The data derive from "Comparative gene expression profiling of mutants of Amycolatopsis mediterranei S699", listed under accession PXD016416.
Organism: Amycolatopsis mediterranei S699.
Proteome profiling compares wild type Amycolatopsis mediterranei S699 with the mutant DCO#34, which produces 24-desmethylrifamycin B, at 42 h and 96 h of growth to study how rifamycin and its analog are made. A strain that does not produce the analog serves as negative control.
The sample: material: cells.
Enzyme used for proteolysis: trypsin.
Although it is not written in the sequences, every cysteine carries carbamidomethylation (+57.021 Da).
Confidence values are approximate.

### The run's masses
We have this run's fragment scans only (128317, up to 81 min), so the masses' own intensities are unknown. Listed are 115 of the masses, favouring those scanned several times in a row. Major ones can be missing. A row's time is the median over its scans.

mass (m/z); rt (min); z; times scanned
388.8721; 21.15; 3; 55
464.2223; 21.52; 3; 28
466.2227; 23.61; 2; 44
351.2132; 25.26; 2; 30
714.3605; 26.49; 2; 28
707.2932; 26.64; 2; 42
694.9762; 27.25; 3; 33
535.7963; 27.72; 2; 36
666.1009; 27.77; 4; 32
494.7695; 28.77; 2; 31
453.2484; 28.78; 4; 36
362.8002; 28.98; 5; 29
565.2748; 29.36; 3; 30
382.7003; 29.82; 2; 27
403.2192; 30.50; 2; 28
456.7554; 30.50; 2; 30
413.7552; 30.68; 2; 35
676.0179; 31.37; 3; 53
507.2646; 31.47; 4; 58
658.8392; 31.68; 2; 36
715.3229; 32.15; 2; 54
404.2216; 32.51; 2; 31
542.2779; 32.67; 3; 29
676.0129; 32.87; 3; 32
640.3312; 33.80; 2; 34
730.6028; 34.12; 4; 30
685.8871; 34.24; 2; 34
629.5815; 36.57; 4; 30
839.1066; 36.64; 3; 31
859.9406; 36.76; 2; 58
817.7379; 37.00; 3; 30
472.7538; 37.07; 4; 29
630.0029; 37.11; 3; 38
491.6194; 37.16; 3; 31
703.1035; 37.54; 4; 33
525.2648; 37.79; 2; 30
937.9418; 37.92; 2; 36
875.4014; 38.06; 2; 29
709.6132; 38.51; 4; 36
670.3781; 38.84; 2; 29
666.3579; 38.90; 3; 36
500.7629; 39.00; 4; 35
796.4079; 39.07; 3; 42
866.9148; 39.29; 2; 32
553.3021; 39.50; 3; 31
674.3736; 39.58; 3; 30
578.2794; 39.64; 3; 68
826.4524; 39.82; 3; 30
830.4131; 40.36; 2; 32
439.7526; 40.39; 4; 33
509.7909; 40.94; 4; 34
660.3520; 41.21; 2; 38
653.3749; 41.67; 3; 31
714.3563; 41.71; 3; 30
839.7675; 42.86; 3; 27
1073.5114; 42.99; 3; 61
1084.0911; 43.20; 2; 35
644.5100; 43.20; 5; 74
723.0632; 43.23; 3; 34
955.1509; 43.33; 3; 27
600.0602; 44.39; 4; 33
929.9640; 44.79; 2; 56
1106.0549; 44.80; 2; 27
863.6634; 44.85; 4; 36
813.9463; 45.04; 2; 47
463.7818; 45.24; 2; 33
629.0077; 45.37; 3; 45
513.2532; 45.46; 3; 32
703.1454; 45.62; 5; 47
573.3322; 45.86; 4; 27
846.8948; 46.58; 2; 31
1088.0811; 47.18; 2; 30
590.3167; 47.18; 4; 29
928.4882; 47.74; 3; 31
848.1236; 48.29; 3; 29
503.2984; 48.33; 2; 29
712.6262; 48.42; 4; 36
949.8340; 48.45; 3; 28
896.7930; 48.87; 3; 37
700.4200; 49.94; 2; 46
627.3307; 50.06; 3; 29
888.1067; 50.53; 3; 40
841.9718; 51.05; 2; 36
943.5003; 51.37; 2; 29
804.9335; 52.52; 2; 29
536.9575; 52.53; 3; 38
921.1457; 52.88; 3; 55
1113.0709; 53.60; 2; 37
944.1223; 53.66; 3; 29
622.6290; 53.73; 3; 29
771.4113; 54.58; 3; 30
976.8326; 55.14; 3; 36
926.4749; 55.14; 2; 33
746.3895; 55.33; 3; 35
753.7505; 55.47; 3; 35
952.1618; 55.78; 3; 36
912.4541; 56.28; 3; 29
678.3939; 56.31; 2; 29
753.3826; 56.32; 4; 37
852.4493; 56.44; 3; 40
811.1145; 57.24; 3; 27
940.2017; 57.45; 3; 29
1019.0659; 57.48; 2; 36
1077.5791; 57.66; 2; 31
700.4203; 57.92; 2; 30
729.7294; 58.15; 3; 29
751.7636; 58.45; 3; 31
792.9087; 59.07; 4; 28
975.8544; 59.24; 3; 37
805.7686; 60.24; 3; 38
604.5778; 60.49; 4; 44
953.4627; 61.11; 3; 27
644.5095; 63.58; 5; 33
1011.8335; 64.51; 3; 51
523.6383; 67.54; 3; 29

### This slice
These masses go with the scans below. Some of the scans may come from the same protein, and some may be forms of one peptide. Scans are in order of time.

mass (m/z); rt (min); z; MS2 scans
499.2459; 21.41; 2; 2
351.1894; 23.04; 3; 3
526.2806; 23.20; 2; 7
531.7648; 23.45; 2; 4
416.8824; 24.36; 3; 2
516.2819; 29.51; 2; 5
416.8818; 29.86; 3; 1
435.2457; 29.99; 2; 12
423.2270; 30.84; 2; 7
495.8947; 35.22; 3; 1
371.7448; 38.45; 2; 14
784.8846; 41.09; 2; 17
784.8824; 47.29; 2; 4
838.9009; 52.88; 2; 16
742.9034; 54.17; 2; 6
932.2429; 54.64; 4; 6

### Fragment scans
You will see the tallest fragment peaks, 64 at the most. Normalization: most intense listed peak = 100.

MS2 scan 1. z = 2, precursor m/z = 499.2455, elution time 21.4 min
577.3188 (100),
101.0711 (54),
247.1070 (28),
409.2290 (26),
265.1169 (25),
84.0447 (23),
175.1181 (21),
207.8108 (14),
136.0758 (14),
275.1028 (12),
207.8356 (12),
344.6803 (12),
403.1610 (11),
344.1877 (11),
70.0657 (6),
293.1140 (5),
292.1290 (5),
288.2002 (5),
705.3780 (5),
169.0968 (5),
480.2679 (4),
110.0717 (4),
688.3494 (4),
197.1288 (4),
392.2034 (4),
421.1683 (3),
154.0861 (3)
Best hit: EYQPAPHR - 99%
From: UDP-N-acetylmuramoylalanine--D-glutamate ligase (murD, A0A9R0P231)
Ion assignments:
m/z 577.32: y5
m/z 101.07: Q immonium
m/z 409.23: y3
m/z 265.12: a2
m/z 84.04: E-H2O immonium
m/z 175.12: y1
m/z 136.08: Y immonium
m/z 275.10: b2-H2O
m/z 344.68: y6-NH3++
m/z 403.16: b3-H2O
m/z 70.07: P immonium
m/z 293.11: b2
m/z 292.13: internal-YQ
m/z 705.38: y6
m/z 169.10: internal-PA
m/z 480.27: y4
m/z 110.07: H immonium
m/z 688.35: y6-NH3
m/z 392.20: y3-NH3
m/z 421.17: b3

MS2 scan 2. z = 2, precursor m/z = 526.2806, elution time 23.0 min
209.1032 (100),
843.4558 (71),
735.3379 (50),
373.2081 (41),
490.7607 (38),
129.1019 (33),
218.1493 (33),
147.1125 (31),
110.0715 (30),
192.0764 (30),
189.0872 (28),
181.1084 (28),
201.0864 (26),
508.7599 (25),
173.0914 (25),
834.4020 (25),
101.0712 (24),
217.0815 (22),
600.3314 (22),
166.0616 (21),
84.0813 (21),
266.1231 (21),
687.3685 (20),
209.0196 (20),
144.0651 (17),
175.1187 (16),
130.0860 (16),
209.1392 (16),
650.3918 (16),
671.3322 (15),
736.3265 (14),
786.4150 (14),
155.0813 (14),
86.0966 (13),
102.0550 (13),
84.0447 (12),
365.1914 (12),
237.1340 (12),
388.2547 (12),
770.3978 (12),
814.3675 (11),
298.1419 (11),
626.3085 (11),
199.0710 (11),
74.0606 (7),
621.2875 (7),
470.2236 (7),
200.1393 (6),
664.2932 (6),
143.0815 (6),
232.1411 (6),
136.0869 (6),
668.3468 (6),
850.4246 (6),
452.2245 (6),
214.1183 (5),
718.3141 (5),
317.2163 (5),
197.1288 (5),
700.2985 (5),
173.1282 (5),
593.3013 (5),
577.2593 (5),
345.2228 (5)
Best hit: AHGVSPDAVAK - 99%
From: UDP-N-acetylmuramoylalanine--D-glutamate ligase (murD, A0A9R0P231)
Ion assignments:
m/z 209.10: b2
m/z 843.46: y9
m/z 735.34: b8
m/z 490.76: y10++
m/z 129.10: y1-H2O
m/z 218.15: y2
m/z 147.11: y1
m/z 110.07: H immonium
m/z 181.11: a2
m/z 834.40: b9
m/z 600.33: y6
m/z 84.08: K-NH3 immonium
m/z 266.12: b3
m/z 687.37: y7
m/z 130.09: y1-NH3
m/z 365.19: b4
m/z 388.25: y4
m/z 200.14: y2-H2O
m/z 664.29: b7
m/z 452.22: b5
m/z 317.22: y3

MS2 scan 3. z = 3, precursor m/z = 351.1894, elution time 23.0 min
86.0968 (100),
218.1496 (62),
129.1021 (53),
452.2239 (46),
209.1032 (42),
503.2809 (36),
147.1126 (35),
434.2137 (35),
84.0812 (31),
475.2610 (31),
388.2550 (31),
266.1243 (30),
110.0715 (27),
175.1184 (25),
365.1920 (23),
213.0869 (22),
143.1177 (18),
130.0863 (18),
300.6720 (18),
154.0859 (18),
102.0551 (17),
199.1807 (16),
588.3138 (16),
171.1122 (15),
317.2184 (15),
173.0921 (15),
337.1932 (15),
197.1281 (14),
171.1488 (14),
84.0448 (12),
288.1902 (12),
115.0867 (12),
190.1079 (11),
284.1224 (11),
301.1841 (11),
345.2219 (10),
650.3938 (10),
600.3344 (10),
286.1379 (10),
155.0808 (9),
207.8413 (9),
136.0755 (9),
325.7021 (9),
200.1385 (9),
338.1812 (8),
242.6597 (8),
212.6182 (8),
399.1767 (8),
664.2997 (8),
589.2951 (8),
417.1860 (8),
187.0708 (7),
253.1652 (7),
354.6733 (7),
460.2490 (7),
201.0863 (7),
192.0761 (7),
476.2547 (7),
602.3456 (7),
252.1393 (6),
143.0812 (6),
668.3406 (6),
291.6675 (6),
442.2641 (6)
The same neutral mass as scan 2, in a different charge state and at about the same time. Recurring here: scan 2's b4, b5, b7, y1, y2, y3, y4 and y6.
Best hit: AHGVSPDAVAK - 99%
From: UDP-N-acetylmuramoylalanine--D-glutamate ligase (murD, A0A9R0P231)
Ion assignments:
m/z 218.15: y2
m/z 129.10: y1-H2O
m/z 452.22: b5
m/z 209.10: b2
m/z 503.28: y5
m/z 147.11: y1
m/z 434.21: b5-H2O
m/z 84.08: K-NH3 immonium
m/z 388.26: y4
m/z 266.12: b3
m/z 110.07: H immonium
m/z 365.19: b4
m/z 130.09: y1-NH3
m/z 300.67: y6++
m/z 317.22: y3
m/z 284.12: internal-PDA
m/z 600.33: y6
m/z 286.14: internal-DAV
m/z 200.14: y2-H2O
m/z 664.30: b7
m/z 291.67: y6-H2O++

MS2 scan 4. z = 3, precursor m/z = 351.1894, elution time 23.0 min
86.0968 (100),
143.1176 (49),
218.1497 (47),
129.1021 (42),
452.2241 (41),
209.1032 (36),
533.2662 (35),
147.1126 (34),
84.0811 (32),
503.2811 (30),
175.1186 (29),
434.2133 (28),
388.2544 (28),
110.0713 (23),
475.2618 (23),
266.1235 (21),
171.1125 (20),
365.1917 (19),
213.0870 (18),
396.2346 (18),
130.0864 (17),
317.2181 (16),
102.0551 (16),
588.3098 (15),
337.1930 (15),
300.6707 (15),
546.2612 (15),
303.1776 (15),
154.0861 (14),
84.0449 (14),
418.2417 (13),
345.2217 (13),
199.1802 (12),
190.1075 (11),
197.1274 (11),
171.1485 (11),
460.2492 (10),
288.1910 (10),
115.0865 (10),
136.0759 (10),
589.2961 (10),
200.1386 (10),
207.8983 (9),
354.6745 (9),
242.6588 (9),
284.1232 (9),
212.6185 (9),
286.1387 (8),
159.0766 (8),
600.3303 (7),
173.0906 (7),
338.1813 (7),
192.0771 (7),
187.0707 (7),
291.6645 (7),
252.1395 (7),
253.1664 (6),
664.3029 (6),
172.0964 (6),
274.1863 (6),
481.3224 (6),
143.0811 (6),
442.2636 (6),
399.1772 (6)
The same precursor as scan 3 and at about the same time. Recurring here: that scan's b7, y1, y2, y3, y4, y5, y6 and y6++.
Best hit: AHGVSPDAVAK - 99%
From: UDP-N-acetylmuramoylalanine--D-glutamate ligase (murD, A0A9R0P231)
Ion assignments:
m/z 218.15: y2
m/z 129.10: y1-H2O
m/z 452.22: b5
m/z 209.10: b2
m/z 147.11: y1
m/z 84.08: K-NH3 immonium
m/z 503.28: y5
m/z 434.21: b5-H2O
m/z 388.25: y4
m/z 110.07: H immonium
m/z 266.12: b3
m/z 365.19: b4
m/z 130.09: y1-NH3
m/z 317.22: y3
m/z 300.67: y6++
m/z 200.14: y2-H2O
m/z 284.12: internal-PDA
m/z 286.14: internal-DAV
m/z 600.33: y6
m/z 291.66: y6-H2O++
m/z 664.30: b7

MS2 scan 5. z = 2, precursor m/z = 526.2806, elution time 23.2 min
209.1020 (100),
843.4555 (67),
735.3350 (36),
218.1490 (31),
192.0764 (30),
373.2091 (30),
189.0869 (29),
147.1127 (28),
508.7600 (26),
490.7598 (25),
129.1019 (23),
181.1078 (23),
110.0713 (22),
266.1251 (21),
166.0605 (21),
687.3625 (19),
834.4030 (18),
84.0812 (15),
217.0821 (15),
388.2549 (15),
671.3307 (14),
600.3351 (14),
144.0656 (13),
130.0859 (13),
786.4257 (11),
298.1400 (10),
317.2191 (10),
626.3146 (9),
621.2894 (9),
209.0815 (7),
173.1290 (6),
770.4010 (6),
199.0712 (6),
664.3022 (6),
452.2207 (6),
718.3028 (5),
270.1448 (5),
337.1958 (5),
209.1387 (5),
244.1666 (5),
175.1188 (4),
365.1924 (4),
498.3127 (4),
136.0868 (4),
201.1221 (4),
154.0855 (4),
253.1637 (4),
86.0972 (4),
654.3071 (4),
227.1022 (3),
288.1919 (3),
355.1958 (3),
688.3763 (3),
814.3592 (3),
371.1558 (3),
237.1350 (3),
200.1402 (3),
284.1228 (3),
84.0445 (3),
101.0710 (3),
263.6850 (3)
Same precursor as scan 2 and at about the same time. Shared peaks include scan 2's y1, y2, y3, y4, y6, y7, y9 and y10++.
Best hit: AHGVSPDAVAK - 99%
From: UDP-N-acetylmuramoylalanine--D-glutamate ligase (murD, A0A9R0P231)
Ion assignments:
m/z 209.10: b2
m/z 843.46: y9
m/z 735.34: b8
m/z 218.15: y2
m/z 147.11: y1
m/z 490.76: y10++
m/z 129.10: y1-H2O
m/z 181.11: a2
m/z 110.07: H immonium
m/z 266.13: b3
m/z 687.36: y7
m/z 834.40: b9
m/z 84.08: K-NH3 immonium
m/z 388.25: y4
m/z 600.34: y6
m/z 130.09: y1-NH3
m/z 786.43: y8
m/z 317.22: y3
m/z 664.30: b7
m/z 452.22: b5
m/z 337.20: a4
m/z 365.19: b4
m/z 201.12: y2-NH3
m/z 371.16: internal-SPDA
m/z 200.14: y2-H2O
m/z 284.12: internal-PDA

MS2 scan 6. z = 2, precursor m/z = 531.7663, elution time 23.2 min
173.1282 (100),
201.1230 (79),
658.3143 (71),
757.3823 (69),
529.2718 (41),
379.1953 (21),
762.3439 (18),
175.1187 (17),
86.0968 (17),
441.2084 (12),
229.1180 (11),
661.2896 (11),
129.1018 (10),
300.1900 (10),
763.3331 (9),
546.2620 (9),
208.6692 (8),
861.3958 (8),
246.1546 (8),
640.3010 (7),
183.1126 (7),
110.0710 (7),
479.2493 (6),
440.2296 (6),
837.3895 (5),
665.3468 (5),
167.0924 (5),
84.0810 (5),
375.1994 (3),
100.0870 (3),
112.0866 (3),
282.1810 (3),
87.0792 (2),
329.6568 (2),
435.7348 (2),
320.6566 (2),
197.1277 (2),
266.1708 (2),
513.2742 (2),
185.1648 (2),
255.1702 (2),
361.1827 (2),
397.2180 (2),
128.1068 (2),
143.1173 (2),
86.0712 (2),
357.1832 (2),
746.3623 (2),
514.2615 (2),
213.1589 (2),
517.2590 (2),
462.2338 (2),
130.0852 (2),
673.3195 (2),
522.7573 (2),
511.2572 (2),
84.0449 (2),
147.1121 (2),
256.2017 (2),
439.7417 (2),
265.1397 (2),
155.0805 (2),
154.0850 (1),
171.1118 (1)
Best hit: VTVTDGNAER with an M+1 precursor - 99%
From: UDP-N-acetylmuramoylalanine--D-glutamate ligase (murD, A0A9R0P231)
Ion assignments:
m/z 173.13: a2
m/z 201.12: b2
m/z 762.34: y7
m/z 175.12: y1
m/z 661.29: y6
m/z 300.19: b3
m/z 546.26: y5
m/z 861.40: y8
m/z 183.11: b2-H2O
m/z 375.20: y3
m/z 112.09: R-NH3 immonium
m/z 282.18: b3-H2O
m/z 357.18: y3-H2O
m/z 522.76: precursor-NH3++
m/z 84.04: E-H2O immonium

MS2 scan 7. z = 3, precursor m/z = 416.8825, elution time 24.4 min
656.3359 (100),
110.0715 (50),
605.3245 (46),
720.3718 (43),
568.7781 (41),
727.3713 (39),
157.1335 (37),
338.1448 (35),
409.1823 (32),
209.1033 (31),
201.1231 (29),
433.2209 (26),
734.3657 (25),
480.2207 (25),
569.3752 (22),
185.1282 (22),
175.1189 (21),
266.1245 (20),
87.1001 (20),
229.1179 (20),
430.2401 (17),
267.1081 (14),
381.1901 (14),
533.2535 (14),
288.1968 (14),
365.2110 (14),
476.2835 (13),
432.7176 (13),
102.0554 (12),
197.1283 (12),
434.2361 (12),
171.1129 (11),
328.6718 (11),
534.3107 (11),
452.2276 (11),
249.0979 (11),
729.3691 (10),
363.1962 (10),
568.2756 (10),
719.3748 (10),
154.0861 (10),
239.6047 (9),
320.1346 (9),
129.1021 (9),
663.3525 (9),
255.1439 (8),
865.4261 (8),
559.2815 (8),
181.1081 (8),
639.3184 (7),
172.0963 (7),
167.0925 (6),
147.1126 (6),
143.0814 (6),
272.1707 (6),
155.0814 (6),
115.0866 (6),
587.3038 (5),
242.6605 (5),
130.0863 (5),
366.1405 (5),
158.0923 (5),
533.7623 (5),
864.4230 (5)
Best hit: IAAEHAPEGTPR - 99%
From: UDP-N-acetylmuramoylalanine--D-glutamate ligase (murD, A0A9R0P231)
Ion assignments:
m/z 656.34: y6
m/z 110.07: H immonium
m/z 727.37: y7
m/z 157.13: a2
m/z 338.14: internal-AEH
m/z 409.18: internal-AAEH
m/z 185.13: b2
m/z 175.12: y1
m/z 430.24: y4
m/z 432.72: y8++
m/z 102.06: E immonium
m/z 328.67: y6++
m/z 568.28: y11++
m/z 320.13: internal-AEH-H2O
m/z 255.14: y2-NH3
m/z 559.28: y5
m/z 272.17: y2
m/z 158.09: y1-NH3
m/z 864.42: y8

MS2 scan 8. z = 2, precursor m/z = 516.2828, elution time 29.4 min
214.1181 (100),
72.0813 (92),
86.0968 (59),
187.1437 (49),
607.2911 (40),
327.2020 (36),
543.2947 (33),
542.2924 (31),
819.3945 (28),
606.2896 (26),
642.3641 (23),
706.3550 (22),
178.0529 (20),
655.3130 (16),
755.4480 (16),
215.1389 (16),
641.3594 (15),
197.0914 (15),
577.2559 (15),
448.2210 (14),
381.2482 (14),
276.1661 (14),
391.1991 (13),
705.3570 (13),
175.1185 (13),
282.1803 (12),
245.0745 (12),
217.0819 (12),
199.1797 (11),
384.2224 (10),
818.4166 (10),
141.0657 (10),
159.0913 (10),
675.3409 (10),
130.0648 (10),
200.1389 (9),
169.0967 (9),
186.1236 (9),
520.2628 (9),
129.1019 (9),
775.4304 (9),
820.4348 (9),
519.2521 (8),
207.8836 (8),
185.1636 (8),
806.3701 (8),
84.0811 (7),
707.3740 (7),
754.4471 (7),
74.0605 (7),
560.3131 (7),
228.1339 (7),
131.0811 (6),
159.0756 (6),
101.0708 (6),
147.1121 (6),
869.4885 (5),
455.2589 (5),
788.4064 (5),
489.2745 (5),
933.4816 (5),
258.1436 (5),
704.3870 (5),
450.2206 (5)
Best hit: VNLVSAGPM[+15.9949]K - 99%
From: Enoyl-[acyl-carrier-protein] reductase [NADH] (RAM_25150, A0A9R0NZJ6)
Ion assignments:
m/z 214.12: b2
m/z 72.08: V immonium
m/z 86.10: L/I immonium
m/z 327.20: b3
m/z 542.29: y6-CH4SO
m/z 606.29: y6
m/z 641.36: b7
m/z 197.09: b2-NH3
m/z 448.22: y4
m/z 391.20: y3
m/z 705.36: y7
m/z 384.22: y4-CH4SO
m/z 186.12: a2
m/z 129.10: y1-H2O
m/z 519.25: y5
m/z 84.08: K-NH3 immonium
m/z 754.45: y8-CH4SO
m/z 147.11: y1
m/z 455.26: y5-CH4SO
m/z 258.14: internal-VSA

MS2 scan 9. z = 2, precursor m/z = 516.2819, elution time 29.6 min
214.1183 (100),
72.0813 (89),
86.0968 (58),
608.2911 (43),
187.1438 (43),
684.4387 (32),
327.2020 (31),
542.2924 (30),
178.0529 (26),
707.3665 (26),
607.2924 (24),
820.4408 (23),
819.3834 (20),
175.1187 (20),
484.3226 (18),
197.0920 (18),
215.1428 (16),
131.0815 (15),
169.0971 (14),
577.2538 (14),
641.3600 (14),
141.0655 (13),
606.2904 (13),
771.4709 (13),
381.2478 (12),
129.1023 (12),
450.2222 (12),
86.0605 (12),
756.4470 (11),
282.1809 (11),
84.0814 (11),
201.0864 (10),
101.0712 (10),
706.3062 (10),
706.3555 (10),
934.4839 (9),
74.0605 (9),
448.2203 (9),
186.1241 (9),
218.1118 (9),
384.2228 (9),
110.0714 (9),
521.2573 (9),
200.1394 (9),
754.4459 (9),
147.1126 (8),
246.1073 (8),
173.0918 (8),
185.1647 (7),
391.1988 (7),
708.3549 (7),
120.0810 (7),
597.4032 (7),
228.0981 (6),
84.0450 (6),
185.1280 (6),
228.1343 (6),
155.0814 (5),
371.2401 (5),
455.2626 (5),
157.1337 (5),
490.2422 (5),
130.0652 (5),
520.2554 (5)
The same precursor as scan 8 and at about the same time. The peaks in common include that scan's b2, b3, b7, y1, y3, y4 and y6.
Best hit: VNLVSAGPM[+15.9949]K - 99%
From: Enoyl-[acyl-carrier-protein] reductase [NADH] (RAM_25150, A0A9R0NZJ6)
Ion assignments:
m/z 214.12: b2
m/z 72.08: V immonium
m/z 86.10: L/I immonium
m/z 327.20: b3
m/z 542.29: y6-CH4SO
m/z 197.09: b2-NH3
m/z 641.36: b7
m/z 606.29: y6
m/z 129.10: y1-H2O
m/z 84.08: K-NH3 immonium
m/z 448.22: y4
m/z 186.12: a2
m/z 384.22: y4-CH4SO
m/z 754.45: y8-CH4SO
m/z 147.11: y1
m/z 391.20: y3
m/z 455.26: y5-CH4SO

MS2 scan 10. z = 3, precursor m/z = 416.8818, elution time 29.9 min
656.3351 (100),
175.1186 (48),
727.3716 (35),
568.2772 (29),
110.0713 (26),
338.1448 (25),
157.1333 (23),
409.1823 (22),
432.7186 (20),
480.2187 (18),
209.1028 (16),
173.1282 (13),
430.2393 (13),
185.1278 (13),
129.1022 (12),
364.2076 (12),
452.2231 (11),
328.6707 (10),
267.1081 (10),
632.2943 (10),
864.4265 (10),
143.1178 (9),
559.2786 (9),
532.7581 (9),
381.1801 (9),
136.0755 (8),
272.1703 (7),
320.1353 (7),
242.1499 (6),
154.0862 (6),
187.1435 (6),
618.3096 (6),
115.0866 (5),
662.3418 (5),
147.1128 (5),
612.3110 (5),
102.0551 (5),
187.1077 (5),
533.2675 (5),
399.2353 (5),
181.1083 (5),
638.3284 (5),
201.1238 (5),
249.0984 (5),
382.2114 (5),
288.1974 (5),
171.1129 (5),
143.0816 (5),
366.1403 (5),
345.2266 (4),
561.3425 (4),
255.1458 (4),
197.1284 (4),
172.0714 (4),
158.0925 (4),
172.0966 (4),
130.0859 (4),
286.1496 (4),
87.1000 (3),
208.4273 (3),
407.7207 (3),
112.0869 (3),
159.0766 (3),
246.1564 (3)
The same precursor as scan 7, but 5 min later. The peaks in common include that scan's y4, y5, y6, y6++, y7, y8, y8++ and y11++.
Best hit: IAAEHAPEGTPR - 99%
From: UDP-N-acetylmuramoylalanine--D-glutamate ligase (murD, A0A9R0P231)
Ion assignments:
m/z 656.34: y6
m/z 175.12: y1
m/z 727.37: y7
m/z 568.28: y11++
m/z 110.07: H immonium
m/z 338.14: internal-AEH
m/z 157.13: a2
m/z 409.18: internal-AAEH
m/z 432.72: y8++
m/z 209.10: internal-HA
m/z 430.24: y4
m/z 185.13: b2
m/z 328.67: y6++
m/z 267.11: internal-EH
m/z 864.43: y8
m/z 559.28: y5
m/z 532.76: y10++
m/z 272.17: y2
m/z 320.14: internal-AEH-H2O
m/z 115.09: internal-AA-CO
m/z 102.06: E immonium
m/z 181.11: internal-HA-CO
m/z 638.33: y6-H2O
m/z 249.10: internal-EH-H2O
m/z 143.08: internal-AA
m/z 255.15: y2-NH3
m/z 158.09: y1-NH3
m/z 112.09: R-NH3 immonium
m/z 159.08: internal-GT

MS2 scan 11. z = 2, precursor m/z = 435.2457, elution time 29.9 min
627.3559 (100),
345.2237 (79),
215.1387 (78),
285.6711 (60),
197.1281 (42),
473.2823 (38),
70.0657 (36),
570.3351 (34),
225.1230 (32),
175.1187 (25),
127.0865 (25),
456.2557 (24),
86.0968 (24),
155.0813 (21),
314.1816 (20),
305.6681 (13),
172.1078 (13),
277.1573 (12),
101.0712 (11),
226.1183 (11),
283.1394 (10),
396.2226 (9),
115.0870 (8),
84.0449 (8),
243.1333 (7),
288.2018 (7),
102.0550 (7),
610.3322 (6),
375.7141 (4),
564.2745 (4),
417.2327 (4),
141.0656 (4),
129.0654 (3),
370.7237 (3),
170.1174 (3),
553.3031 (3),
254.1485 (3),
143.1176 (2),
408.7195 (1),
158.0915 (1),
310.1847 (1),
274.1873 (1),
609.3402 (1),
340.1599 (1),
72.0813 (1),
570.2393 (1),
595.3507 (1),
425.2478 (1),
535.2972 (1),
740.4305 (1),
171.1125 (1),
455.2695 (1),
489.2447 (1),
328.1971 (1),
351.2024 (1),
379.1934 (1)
Best hit: ELGPQGIR - 99%
From: Enoyl-[acyl-carrier-protein] reductase [NADH] (RAM_25150, A0A9R0NZJ6)
Ion assignments:
m/z 627.36: y6
m/z 345.22: y3
m/z 215.14: a2
m/z 285.67: y5++
m/z 473.28: y4
m/z 70.07: P immonium
m/z 570.34: y5
m/z 225.12: b2-H2O
m/z 175.12: y1
m/z 127.09: internal-GP-CO
m/z 456.26: y4-NH3
m/z 86.10: L/I immonium
m/z 155.08: internal-GP
m/z 314.18: y6++
m/z 305.67: y6-NH3++
m/z 277.16: y5-NH3++
m/z 101.07: Q immonium
m/z 226.12: internal-PQ
m/z 283.14: internal-GPQ
m/z 396.22: internal-LGPQ
m/z 84.04: E-H2O immonium
m/z 243.13: b2
m/z 288.20: y2
m/z 102.06: a1
m/z 610.33: y6-NH3
m/z 564.27: b6-H2O
m/z 370.72: y7++
m/z 553.30: y5-NH3
m/z 143.12: internal-LG-CO
m/z 158.09: y1-NH3
m/z 340.16: internal-GPQG
m/z 171.11: internal-LG
m/z 455.27: y4-H2O
m/z 328.20: y3-NH3
m/z 379.19: b4-H2O

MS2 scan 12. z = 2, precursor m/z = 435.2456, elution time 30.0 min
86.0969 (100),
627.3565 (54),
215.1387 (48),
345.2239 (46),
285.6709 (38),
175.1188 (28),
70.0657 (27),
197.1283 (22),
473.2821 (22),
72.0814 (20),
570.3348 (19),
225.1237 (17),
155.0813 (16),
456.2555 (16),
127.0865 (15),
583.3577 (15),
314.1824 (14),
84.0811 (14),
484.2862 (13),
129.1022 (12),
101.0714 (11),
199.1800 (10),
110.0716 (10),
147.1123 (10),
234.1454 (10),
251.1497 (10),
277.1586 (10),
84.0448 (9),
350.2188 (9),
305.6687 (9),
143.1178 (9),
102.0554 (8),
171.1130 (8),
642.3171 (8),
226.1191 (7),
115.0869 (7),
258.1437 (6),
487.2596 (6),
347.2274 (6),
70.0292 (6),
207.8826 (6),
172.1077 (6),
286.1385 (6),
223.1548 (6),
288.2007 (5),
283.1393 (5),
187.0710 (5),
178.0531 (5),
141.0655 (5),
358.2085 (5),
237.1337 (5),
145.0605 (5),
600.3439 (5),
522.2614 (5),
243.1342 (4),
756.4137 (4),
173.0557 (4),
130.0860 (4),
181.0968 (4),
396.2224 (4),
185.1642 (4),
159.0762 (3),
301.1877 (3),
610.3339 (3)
The same precursor as scan 11 and at about the same time. Shared peaks include that scan's y1, y2, y3, y4, y5, y5++, y6 and y6++.
Best hit: ELGPQGIR - 99%
From: Enoyl-[acyl-carrier-protein] reductase [NADH] (RAM_25150, A0A9R0NZJ6)
Ion assignments:
m/z 86.10: L/I immonium
m/z 627.36: y6
m/z 215.14: a2
m/z 345.22: y3
m/z 285.67: y5++
m/z 175.12: y1
m/z 70.07: P immonium
m/z 473.28: y4
m/z 570.33: y5
m/z 225.12: b2-H2O
m/z 155.08: internal-GP
m/z 456.26: y4-NH3
m/z 127.09: internal-GP-CO
m/z 314.18: y6++
m/z 101.07: Q immonium
m/z 277.16: y5-NH3++
m/z 84.04: E-H2O immonium
m/z 305.67: y6-NH3++
m/z 143.12: internal-LG-CO
m/z 102.06: a1
m/z 171.11: internal-LG
m/z 226.12: internal-PQ
m/z 288.20: y2
m/z 283.14: internal-GPQ
m/z 243.13: b2
m/z 396.22: internal-LGPQ
m/z 610.33: y6-NH3

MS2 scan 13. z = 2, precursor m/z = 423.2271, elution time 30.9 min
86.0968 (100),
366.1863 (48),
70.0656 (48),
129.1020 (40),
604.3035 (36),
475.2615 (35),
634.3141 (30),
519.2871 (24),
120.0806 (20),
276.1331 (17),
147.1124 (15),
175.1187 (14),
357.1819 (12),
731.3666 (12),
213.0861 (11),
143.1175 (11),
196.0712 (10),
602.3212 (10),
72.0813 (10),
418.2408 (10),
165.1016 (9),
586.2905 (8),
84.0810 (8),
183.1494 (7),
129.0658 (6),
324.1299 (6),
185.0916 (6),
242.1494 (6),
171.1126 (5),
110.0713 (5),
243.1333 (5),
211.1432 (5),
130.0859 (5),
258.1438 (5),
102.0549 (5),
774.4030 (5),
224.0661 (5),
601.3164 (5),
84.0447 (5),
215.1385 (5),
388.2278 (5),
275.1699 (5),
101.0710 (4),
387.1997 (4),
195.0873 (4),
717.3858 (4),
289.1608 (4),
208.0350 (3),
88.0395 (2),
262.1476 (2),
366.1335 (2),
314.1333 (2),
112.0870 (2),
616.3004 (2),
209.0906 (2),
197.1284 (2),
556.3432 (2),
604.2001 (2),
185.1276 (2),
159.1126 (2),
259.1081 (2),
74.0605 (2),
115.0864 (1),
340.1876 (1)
Best hit: AGLESVNR - 99%
From: Enoyl-[acyl-carrier-protein] reductase [NADH] (RAM_25150, A0A9R0NZJ6)
Ion assignments:
m/z 86.10: L/I immonium
m/z 604.30: y5
m/z 475.26: y4
m/z 175.12: y1
m/z 72.08: V immonium
m/z 586.29: y5-H2O
m/z 129.07: b2
m/z 242.15: b3
m/z 102.05: E immonium
m/z 774.40: y7
m/z 84.04: E-H2O immonium
m/z 388.23: y3
m/z 101.07: a2
m/z 717.39: y6
m/z 289.16: y2
m/z 112.09: R-NH3 immonium

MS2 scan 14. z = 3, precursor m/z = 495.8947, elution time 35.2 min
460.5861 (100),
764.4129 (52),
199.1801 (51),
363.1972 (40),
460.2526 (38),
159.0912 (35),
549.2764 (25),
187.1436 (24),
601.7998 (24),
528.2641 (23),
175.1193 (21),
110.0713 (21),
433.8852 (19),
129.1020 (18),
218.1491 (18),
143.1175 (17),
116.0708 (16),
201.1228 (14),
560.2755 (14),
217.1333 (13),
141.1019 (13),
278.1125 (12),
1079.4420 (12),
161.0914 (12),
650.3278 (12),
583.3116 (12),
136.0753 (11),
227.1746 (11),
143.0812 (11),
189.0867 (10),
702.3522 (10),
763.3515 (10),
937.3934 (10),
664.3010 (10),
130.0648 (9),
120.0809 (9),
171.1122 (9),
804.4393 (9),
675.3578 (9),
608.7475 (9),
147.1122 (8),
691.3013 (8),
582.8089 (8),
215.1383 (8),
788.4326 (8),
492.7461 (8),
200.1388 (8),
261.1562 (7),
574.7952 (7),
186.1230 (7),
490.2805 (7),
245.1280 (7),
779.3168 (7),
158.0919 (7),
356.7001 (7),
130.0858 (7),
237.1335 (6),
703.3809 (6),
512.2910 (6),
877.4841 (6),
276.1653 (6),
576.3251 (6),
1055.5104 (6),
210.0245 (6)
Best hit: VAVHNADDDWSTR - 99%
From: UDP-N-acetylmuramoylalanine--D-glutamate ligase (murD, A0A9R0P231)
Ion assignments:
m/z 363.20: y3
m/z 159.09: W immonium
m/z 549.28: y4
m/z 175.12: y1
m/z 110.07: H immonium
m/z 143.12: a2
m/z 1079.44: y9
m/z 937.39: b9
m/z 664.30: y5
m/z 171.11: b2
m/z 608.75: y10++
m/z 779.32: y6
m/z 158.09: y1-NH3
m/z 276.17: y2

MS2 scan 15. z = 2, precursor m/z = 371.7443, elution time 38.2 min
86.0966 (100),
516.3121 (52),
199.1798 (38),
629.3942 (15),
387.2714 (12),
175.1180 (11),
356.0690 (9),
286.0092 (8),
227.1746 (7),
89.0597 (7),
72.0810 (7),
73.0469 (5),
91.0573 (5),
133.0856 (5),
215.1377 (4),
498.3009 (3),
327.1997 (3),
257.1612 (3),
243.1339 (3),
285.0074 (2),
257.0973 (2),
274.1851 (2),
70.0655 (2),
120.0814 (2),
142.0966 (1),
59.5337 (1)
Best hit: none found

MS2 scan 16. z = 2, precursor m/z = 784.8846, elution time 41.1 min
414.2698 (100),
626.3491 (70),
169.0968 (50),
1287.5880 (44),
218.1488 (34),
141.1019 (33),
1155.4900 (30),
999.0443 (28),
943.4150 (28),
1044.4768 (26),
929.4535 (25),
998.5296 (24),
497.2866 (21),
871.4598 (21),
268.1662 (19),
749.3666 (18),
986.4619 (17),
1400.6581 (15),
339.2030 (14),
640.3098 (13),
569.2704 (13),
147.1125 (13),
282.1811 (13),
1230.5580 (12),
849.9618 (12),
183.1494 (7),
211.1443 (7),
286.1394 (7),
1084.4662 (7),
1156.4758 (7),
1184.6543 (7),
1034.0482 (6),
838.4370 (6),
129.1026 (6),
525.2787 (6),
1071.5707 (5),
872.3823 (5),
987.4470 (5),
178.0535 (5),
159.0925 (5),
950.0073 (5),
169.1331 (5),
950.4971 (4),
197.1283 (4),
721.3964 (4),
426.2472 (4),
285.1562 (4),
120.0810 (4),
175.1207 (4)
Best hit: APLGWDSTDPDPVAK - 99%
From: Enoyl-[acyl-carrier-protein] reductase [NADH] (RAM_25150, A0A9R0NZJ6)
Ion assignments:
m/z 414.27: y4
m/z 626.35: y6
m/z 169.10: b2
m/z 1287.59: y12
m/z 218.15: y2
m/z 141.10: a2
m/z 1155.49: b11
m/z 943.42: b9
m/z 1044.48: y10
m/z 929.45: y9
m/z 497.29: a5
m/z 268.17: internal-PLG
m/z 749.37: y14++
m/z 1400.66: y13
m/z 339.20: b4
m/z 640.31: b6
m/z 569.27: internal-PLGWD
m/z 147.11: y1
m/z 282.18: b3
m/z 1230.56: y11
m/z 183.15: internal-PL-CO
m/z 211.14: internal-PL
m/z 129.10: y1-H2O
m/z 525.28: b5
m/z 159.09: W immonium
m/z 169.13: internal-PV-CO
m/z 197.13: internal-PV

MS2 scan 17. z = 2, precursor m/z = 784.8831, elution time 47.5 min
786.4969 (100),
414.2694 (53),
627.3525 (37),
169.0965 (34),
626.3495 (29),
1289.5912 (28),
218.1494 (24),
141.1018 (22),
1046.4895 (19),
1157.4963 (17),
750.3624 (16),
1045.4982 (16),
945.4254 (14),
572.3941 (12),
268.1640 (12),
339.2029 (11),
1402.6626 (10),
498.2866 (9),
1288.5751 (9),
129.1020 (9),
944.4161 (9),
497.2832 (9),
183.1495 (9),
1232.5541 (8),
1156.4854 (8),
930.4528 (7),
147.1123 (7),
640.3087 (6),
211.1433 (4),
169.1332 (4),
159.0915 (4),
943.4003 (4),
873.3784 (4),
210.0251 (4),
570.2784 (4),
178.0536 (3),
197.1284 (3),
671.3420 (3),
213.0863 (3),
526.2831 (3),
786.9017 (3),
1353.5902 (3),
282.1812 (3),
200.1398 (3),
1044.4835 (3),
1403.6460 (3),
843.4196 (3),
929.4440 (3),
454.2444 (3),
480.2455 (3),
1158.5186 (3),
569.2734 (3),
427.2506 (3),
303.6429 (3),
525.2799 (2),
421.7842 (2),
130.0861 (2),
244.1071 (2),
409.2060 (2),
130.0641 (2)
Same precursor as scan 16, but 6 min later. Recurring here: that scan's b4, b5, b6, y1, y2, y4, y6 and y10.
Best hit: APLGWDSTDPDPVAK - 99%
From: Enoyl-[acyl-carrier-protein] reductase [NADH] (RAM_25150, A0A9R0NZJ6)
Ion assignments:
m/z 414.27: y4
m/z 169.10: b2
m/z 626.35: y6
m/z 218.15: y2
m/z 141.10: a2
m/z 268.16: internal-PLG
m/z 339.20: b4
m/z 129.10: y1-H2O
m/z 497.28: a5
m/z 147.11: y1
m/z 640.31: b6
m/z 159.09: W immonium
m/z 282.18: b3
m/z 200.14: y2-H2O
m/z 1044.48: y10
m/z 454.24: internal-PLGW
m/z 480.25: internal-PDPVA
m/z 569.27: internal-PLGWD
m/z 525.28: b5
m/z 130.09: y1-NH3
m/z 409.21: internal-PDPV

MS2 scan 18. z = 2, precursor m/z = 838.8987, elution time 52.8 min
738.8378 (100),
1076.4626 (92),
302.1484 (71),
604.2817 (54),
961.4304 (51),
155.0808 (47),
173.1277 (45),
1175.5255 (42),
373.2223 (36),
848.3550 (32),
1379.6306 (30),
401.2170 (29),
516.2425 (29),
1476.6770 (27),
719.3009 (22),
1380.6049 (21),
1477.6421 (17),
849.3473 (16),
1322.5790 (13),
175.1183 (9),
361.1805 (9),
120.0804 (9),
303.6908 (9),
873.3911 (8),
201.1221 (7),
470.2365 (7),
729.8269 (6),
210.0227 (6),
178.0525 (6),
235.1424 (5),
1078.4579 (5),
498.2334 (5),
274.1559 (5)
Best hit: SIPGFVDLEDGWGER - 99%
From: Enoyl-[acyl-carrier-protein] reductase [NADH] (RAM_25150, A0A9R0NZJ6)
Ion assignments:
m/z 738.84: y13++
m/z 1076.46: y9
m/z 302.15: internal-PGF
m/z 604.28: y5
m/z 961.43: y8
m/z 155.08: internal-PG
m/z 173.13: a2
m/z 1175.53: y10
m/z 848.36: y7
m/z 1379.63: y12
m/z 401.22: internal-PGFV
m/z 516.24: internal-PGFVD
m/z 1476.68: y13
m/z 719.30: y6
m/z 1322.58: y11
m/z 175.12: y1
m/z 361.18: y3
m/z 120.08: F immonium
m/z 201.12: b2
m/z 729.83: y13-H2O++

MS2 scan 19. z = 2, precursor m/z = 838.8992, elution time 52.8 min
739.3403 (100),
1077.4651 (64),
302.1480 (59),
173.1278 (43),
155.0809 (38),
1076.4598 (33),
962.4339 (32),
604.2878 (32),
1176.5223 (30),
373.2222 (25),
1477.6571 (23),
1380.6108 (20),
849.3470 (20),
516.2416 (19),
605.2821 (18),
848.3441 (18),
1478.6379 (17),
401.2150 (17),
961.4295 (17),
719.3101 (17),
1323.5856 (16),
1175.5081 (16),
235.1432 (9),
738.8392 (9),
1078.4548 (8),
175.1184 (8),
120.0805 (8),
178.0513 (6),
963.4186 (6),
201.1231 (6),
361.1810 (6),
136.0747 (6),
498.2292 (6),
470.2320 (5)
The same precursor as scan 18 and at about the same time. Recurring here: scan 18's y1, y3, y5, y6, y7, y8, y9 and y13++.
Best hit: SIPGFVDLEDGWGER - 99%
From: Enoyl-[acyl-carrier-protein] reductase [NADH] (RAM_25150, A0A9R0NZJ6)
Ion assignments:
m/z 302.15: internal-PGF
m/z 173.13: a2
m/z 1076.46: y9
m/z 604.29: y5
m/z 516.24: internal-PGFVD
m/z 848.34: y7
m/z 401.22: internal-PGFV
m/z 961.43: y8
m/z 719.31: y6
m/z 738.84: y13++
m/z 175.12: y1
m/z 120.08: F immonium
m/z 201.12: b2
m/z 361.18: y3

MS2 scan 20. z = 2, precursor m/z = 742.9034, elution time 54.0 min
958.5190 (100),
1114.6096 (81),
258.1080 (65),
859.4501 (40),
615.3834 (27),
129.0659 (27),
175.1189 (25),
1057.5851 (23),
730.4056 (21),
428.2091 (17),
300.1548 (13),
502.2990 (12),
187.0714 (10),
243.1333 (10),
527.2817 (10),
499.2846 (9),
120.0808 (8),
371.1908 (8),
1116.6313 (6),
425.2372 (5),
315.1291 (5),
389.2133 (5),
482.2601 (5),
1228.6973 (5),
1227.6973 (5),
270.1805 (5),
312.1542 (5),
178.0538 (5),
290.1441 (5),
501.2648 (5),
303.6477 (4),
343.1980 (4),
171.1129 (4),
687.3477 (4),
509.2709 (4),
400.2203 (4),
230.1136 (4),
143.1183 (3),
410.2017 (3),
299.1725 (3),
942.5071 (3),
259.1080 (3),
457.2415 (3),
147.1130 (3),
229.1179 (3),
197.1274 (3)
Best hit: AGELGVVEDLLVDR - 99%
From: UDP-N-acetylmuramoylalanine--D-glutamate ligase (murD, A0A9R0P231)
Ion assignments:
m/z 958.52: y8
m/z 1114.61: y10
m/z 258.11: b3
m/z 859.45: y7
m/z 615.38: y5
m/z 129.07: b2
m/z 175.12: y1
m/z 1057.59: y9
m/z 730.41: y6
m/z 428.21: b5
m/z 300.15: internal-GEL
m/z 502.30: y4
m/z 187.07: internal-GE
m/z 243.13: internal-EL
m/z 527.28: b6
m/z 499.28: a6
m/z 371.19: b4
m/z 389.21: y3
m/z 1228.70: y11 M+1
m/z 1227.70: y11
m/z 270.18: internal-LGV
m/z 290.14: y2
m/z 343.20: a4
m/z 171.11: internal-LG
m/z 509.27: b6-H2O
m/z 400.22: a5
m/z 230.11: a3
m/z 143.12: internal-LG-CO
m/z 410.20: b5-H2O
m/z 229.12: internal-VE

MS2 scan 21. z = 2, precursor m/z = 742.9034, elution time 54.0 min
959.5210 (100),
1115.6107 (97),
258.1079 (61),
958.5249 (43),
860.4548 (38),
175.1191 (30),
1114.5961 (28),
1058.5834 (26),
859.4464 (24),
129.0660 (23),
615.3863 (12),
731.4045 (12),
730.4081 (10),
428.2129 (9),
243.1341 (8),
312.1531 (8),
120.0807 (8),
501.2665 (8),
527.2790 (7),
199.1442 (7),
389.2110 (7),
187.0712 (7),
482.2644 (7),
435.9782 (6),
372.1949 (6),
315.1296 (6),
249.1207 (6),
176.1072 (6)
Same precursor as scan 20 and at about the same time. Shared peaks include that scan's b6, y1, y3, y5, y6, y7, y8 and y10.
Best hit: AGELGVVEDLLVDR - 99%
From: UDP-N-acetylmuramoylalanine--D-glutamate ligase (murD, A0A9R0P231)
Ion assignments:
m/z 258.11: b3
m/z 958.52: y8
m/z 175.12: y1
m/z 1114.60: y10
m/z 859.45: y7
m/z 129.07: b2
m/z 615.39: y5
m/z 730.41: y6
m/z 428.21: b5
m/z 243.13: internal-EL
m/z 527.28: b6
m/z 199.14: internal-VV
m/z 389.21: y3
m/z 187.07: internal-GE
m/z 372.19: y3-NH3

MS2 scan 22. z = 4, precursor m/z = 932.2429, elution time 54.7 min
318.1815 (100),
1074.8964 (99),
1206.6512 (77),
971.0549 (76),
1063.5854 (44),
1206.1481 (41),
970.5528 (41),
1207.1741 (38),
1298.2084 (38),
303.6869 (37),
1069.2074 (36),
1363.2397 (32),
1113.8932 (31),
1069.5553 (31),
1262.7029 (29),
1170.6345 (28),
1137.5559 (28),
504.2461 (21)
Best hit: AFVADPENSAEALATLADVRPAGPHNVANALAAAALAR - 60%
From: UDP-N-acetylmuramoylalanine--D-glutamate ligase (murD, A0A9R0P231), if the peptide is right
Ion assignments:
m/z 318.18: b3
m/z 1074.90: y33+++
m/z 1206.65: y25++ M+1
m/z 971.05: y20++ M+1
m/z 1063.59: y22++
m/z 1206.15: y25++
m/z 970.55: y20++
m/z 1298.21: y27++
m/z 1262.70: y26++
m/z 1170.63: y24++
m/z 504.25: b5

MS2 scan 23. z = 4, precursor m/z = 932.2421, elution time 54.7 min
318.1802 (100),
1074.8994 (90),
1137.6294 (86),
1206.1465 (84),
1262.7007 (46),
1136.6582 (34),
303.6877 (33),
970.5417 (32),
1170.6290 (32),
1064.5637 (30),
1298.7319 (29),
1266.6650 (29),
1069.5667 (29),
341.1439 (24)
Best hit: AFVADPENSAEALATLADVRPAGPHNVANALAAAALAR - 60%
From: UDP-N-acetylmuramoylalanine--D-glutamate ligase (murD, A0A9R0P231), if the peptide is right
Ion assignments:
m/z 318.18: b3
m/z 1074.90: y33+++
m/z 1206.15: y25++
m/z 1262.70: y26++
m/z 970.54: y20++
m/z 1170.63: y24++
m/z 341.14: internal-PEN

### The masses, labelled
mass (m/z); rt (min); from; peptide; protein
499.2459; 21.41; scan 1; EYQPAPHR; murD
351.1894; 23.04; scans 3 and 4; AHGVSPDAVAK; murD
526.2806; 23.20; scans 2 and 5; AHGVSPDAVAK; murD
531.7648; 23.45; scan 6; VTVTDGNAER with an M+1 precursor; murD
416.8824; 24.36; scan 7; IAAEHAPEGTPR; murD
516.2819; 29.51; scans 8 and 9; VNLVSAGPM[+15.9949]K; Enoyl-[acyl-carrier-protein] reductase [NADH] (A0A9R0NZJ6)
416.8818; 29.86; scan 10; IAAEHAPEGTPR; murD
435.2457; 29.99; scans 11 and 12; ELGPQGIR; Enoyl-[acyl-carrier-protein] reductase [NADH] (A0A9R0NZJ6)
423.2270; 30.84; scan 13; AGLESVNR; Enoyl-[acyl-carrier-protein] reductase [NADH] (A0A9R0NZJ6)
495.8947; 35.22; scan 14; VAVHNADDDWSTR; murD
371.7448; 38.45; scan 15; unassigned; -
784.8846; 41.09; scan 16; APLGWDSTDPDPVAK; Enoyl-[acyl-carrier-protein] reductase [NADH] (A0A9R0NZJ6)
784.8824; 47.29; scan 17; APLGWDSTDPDPVAK; Enoyl-[acyl-carrier-protein] reductase [NADH] (A0A9R0NZJ6)
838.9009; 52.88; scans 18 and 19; SIPGFVDLEDGWGER; Enoyl-[acyl-carrier-protein] reductase [NADH] (A0A9R0NZJ6)
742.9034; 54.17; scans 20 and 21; AGELGVVEDLLVDR; murD
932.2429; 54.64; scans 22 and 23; AFVADPENSAEALATLADVRPAGPHNVANALAAAALAR (uncertain); murD, if the peptide is right

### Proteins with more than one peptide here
- Scans 1, 2, 3, 4, 5, 6, 7, 10, 14, 20 and 21: 6 peptides of UDP-N-acetylmuramoylalanine--D-glutamate ligase (murD, A0A9R0P231). These scans cover residues 32-41, 209-233, 243-256, 295-305 and 309-316 of its 469 residues. Scans 22 and 23 may belong here too.
- Scans 8, 9, 11, 12, 13, 16, 17, 18 and 19: 5 peptides of Enoyl-[acyl-carrier-protein] reductase [NADH] (RAM_25150, A0A9R0NZJ6). These scans cover residues 162-169, 174-191 and 197-226 of its 255 residues.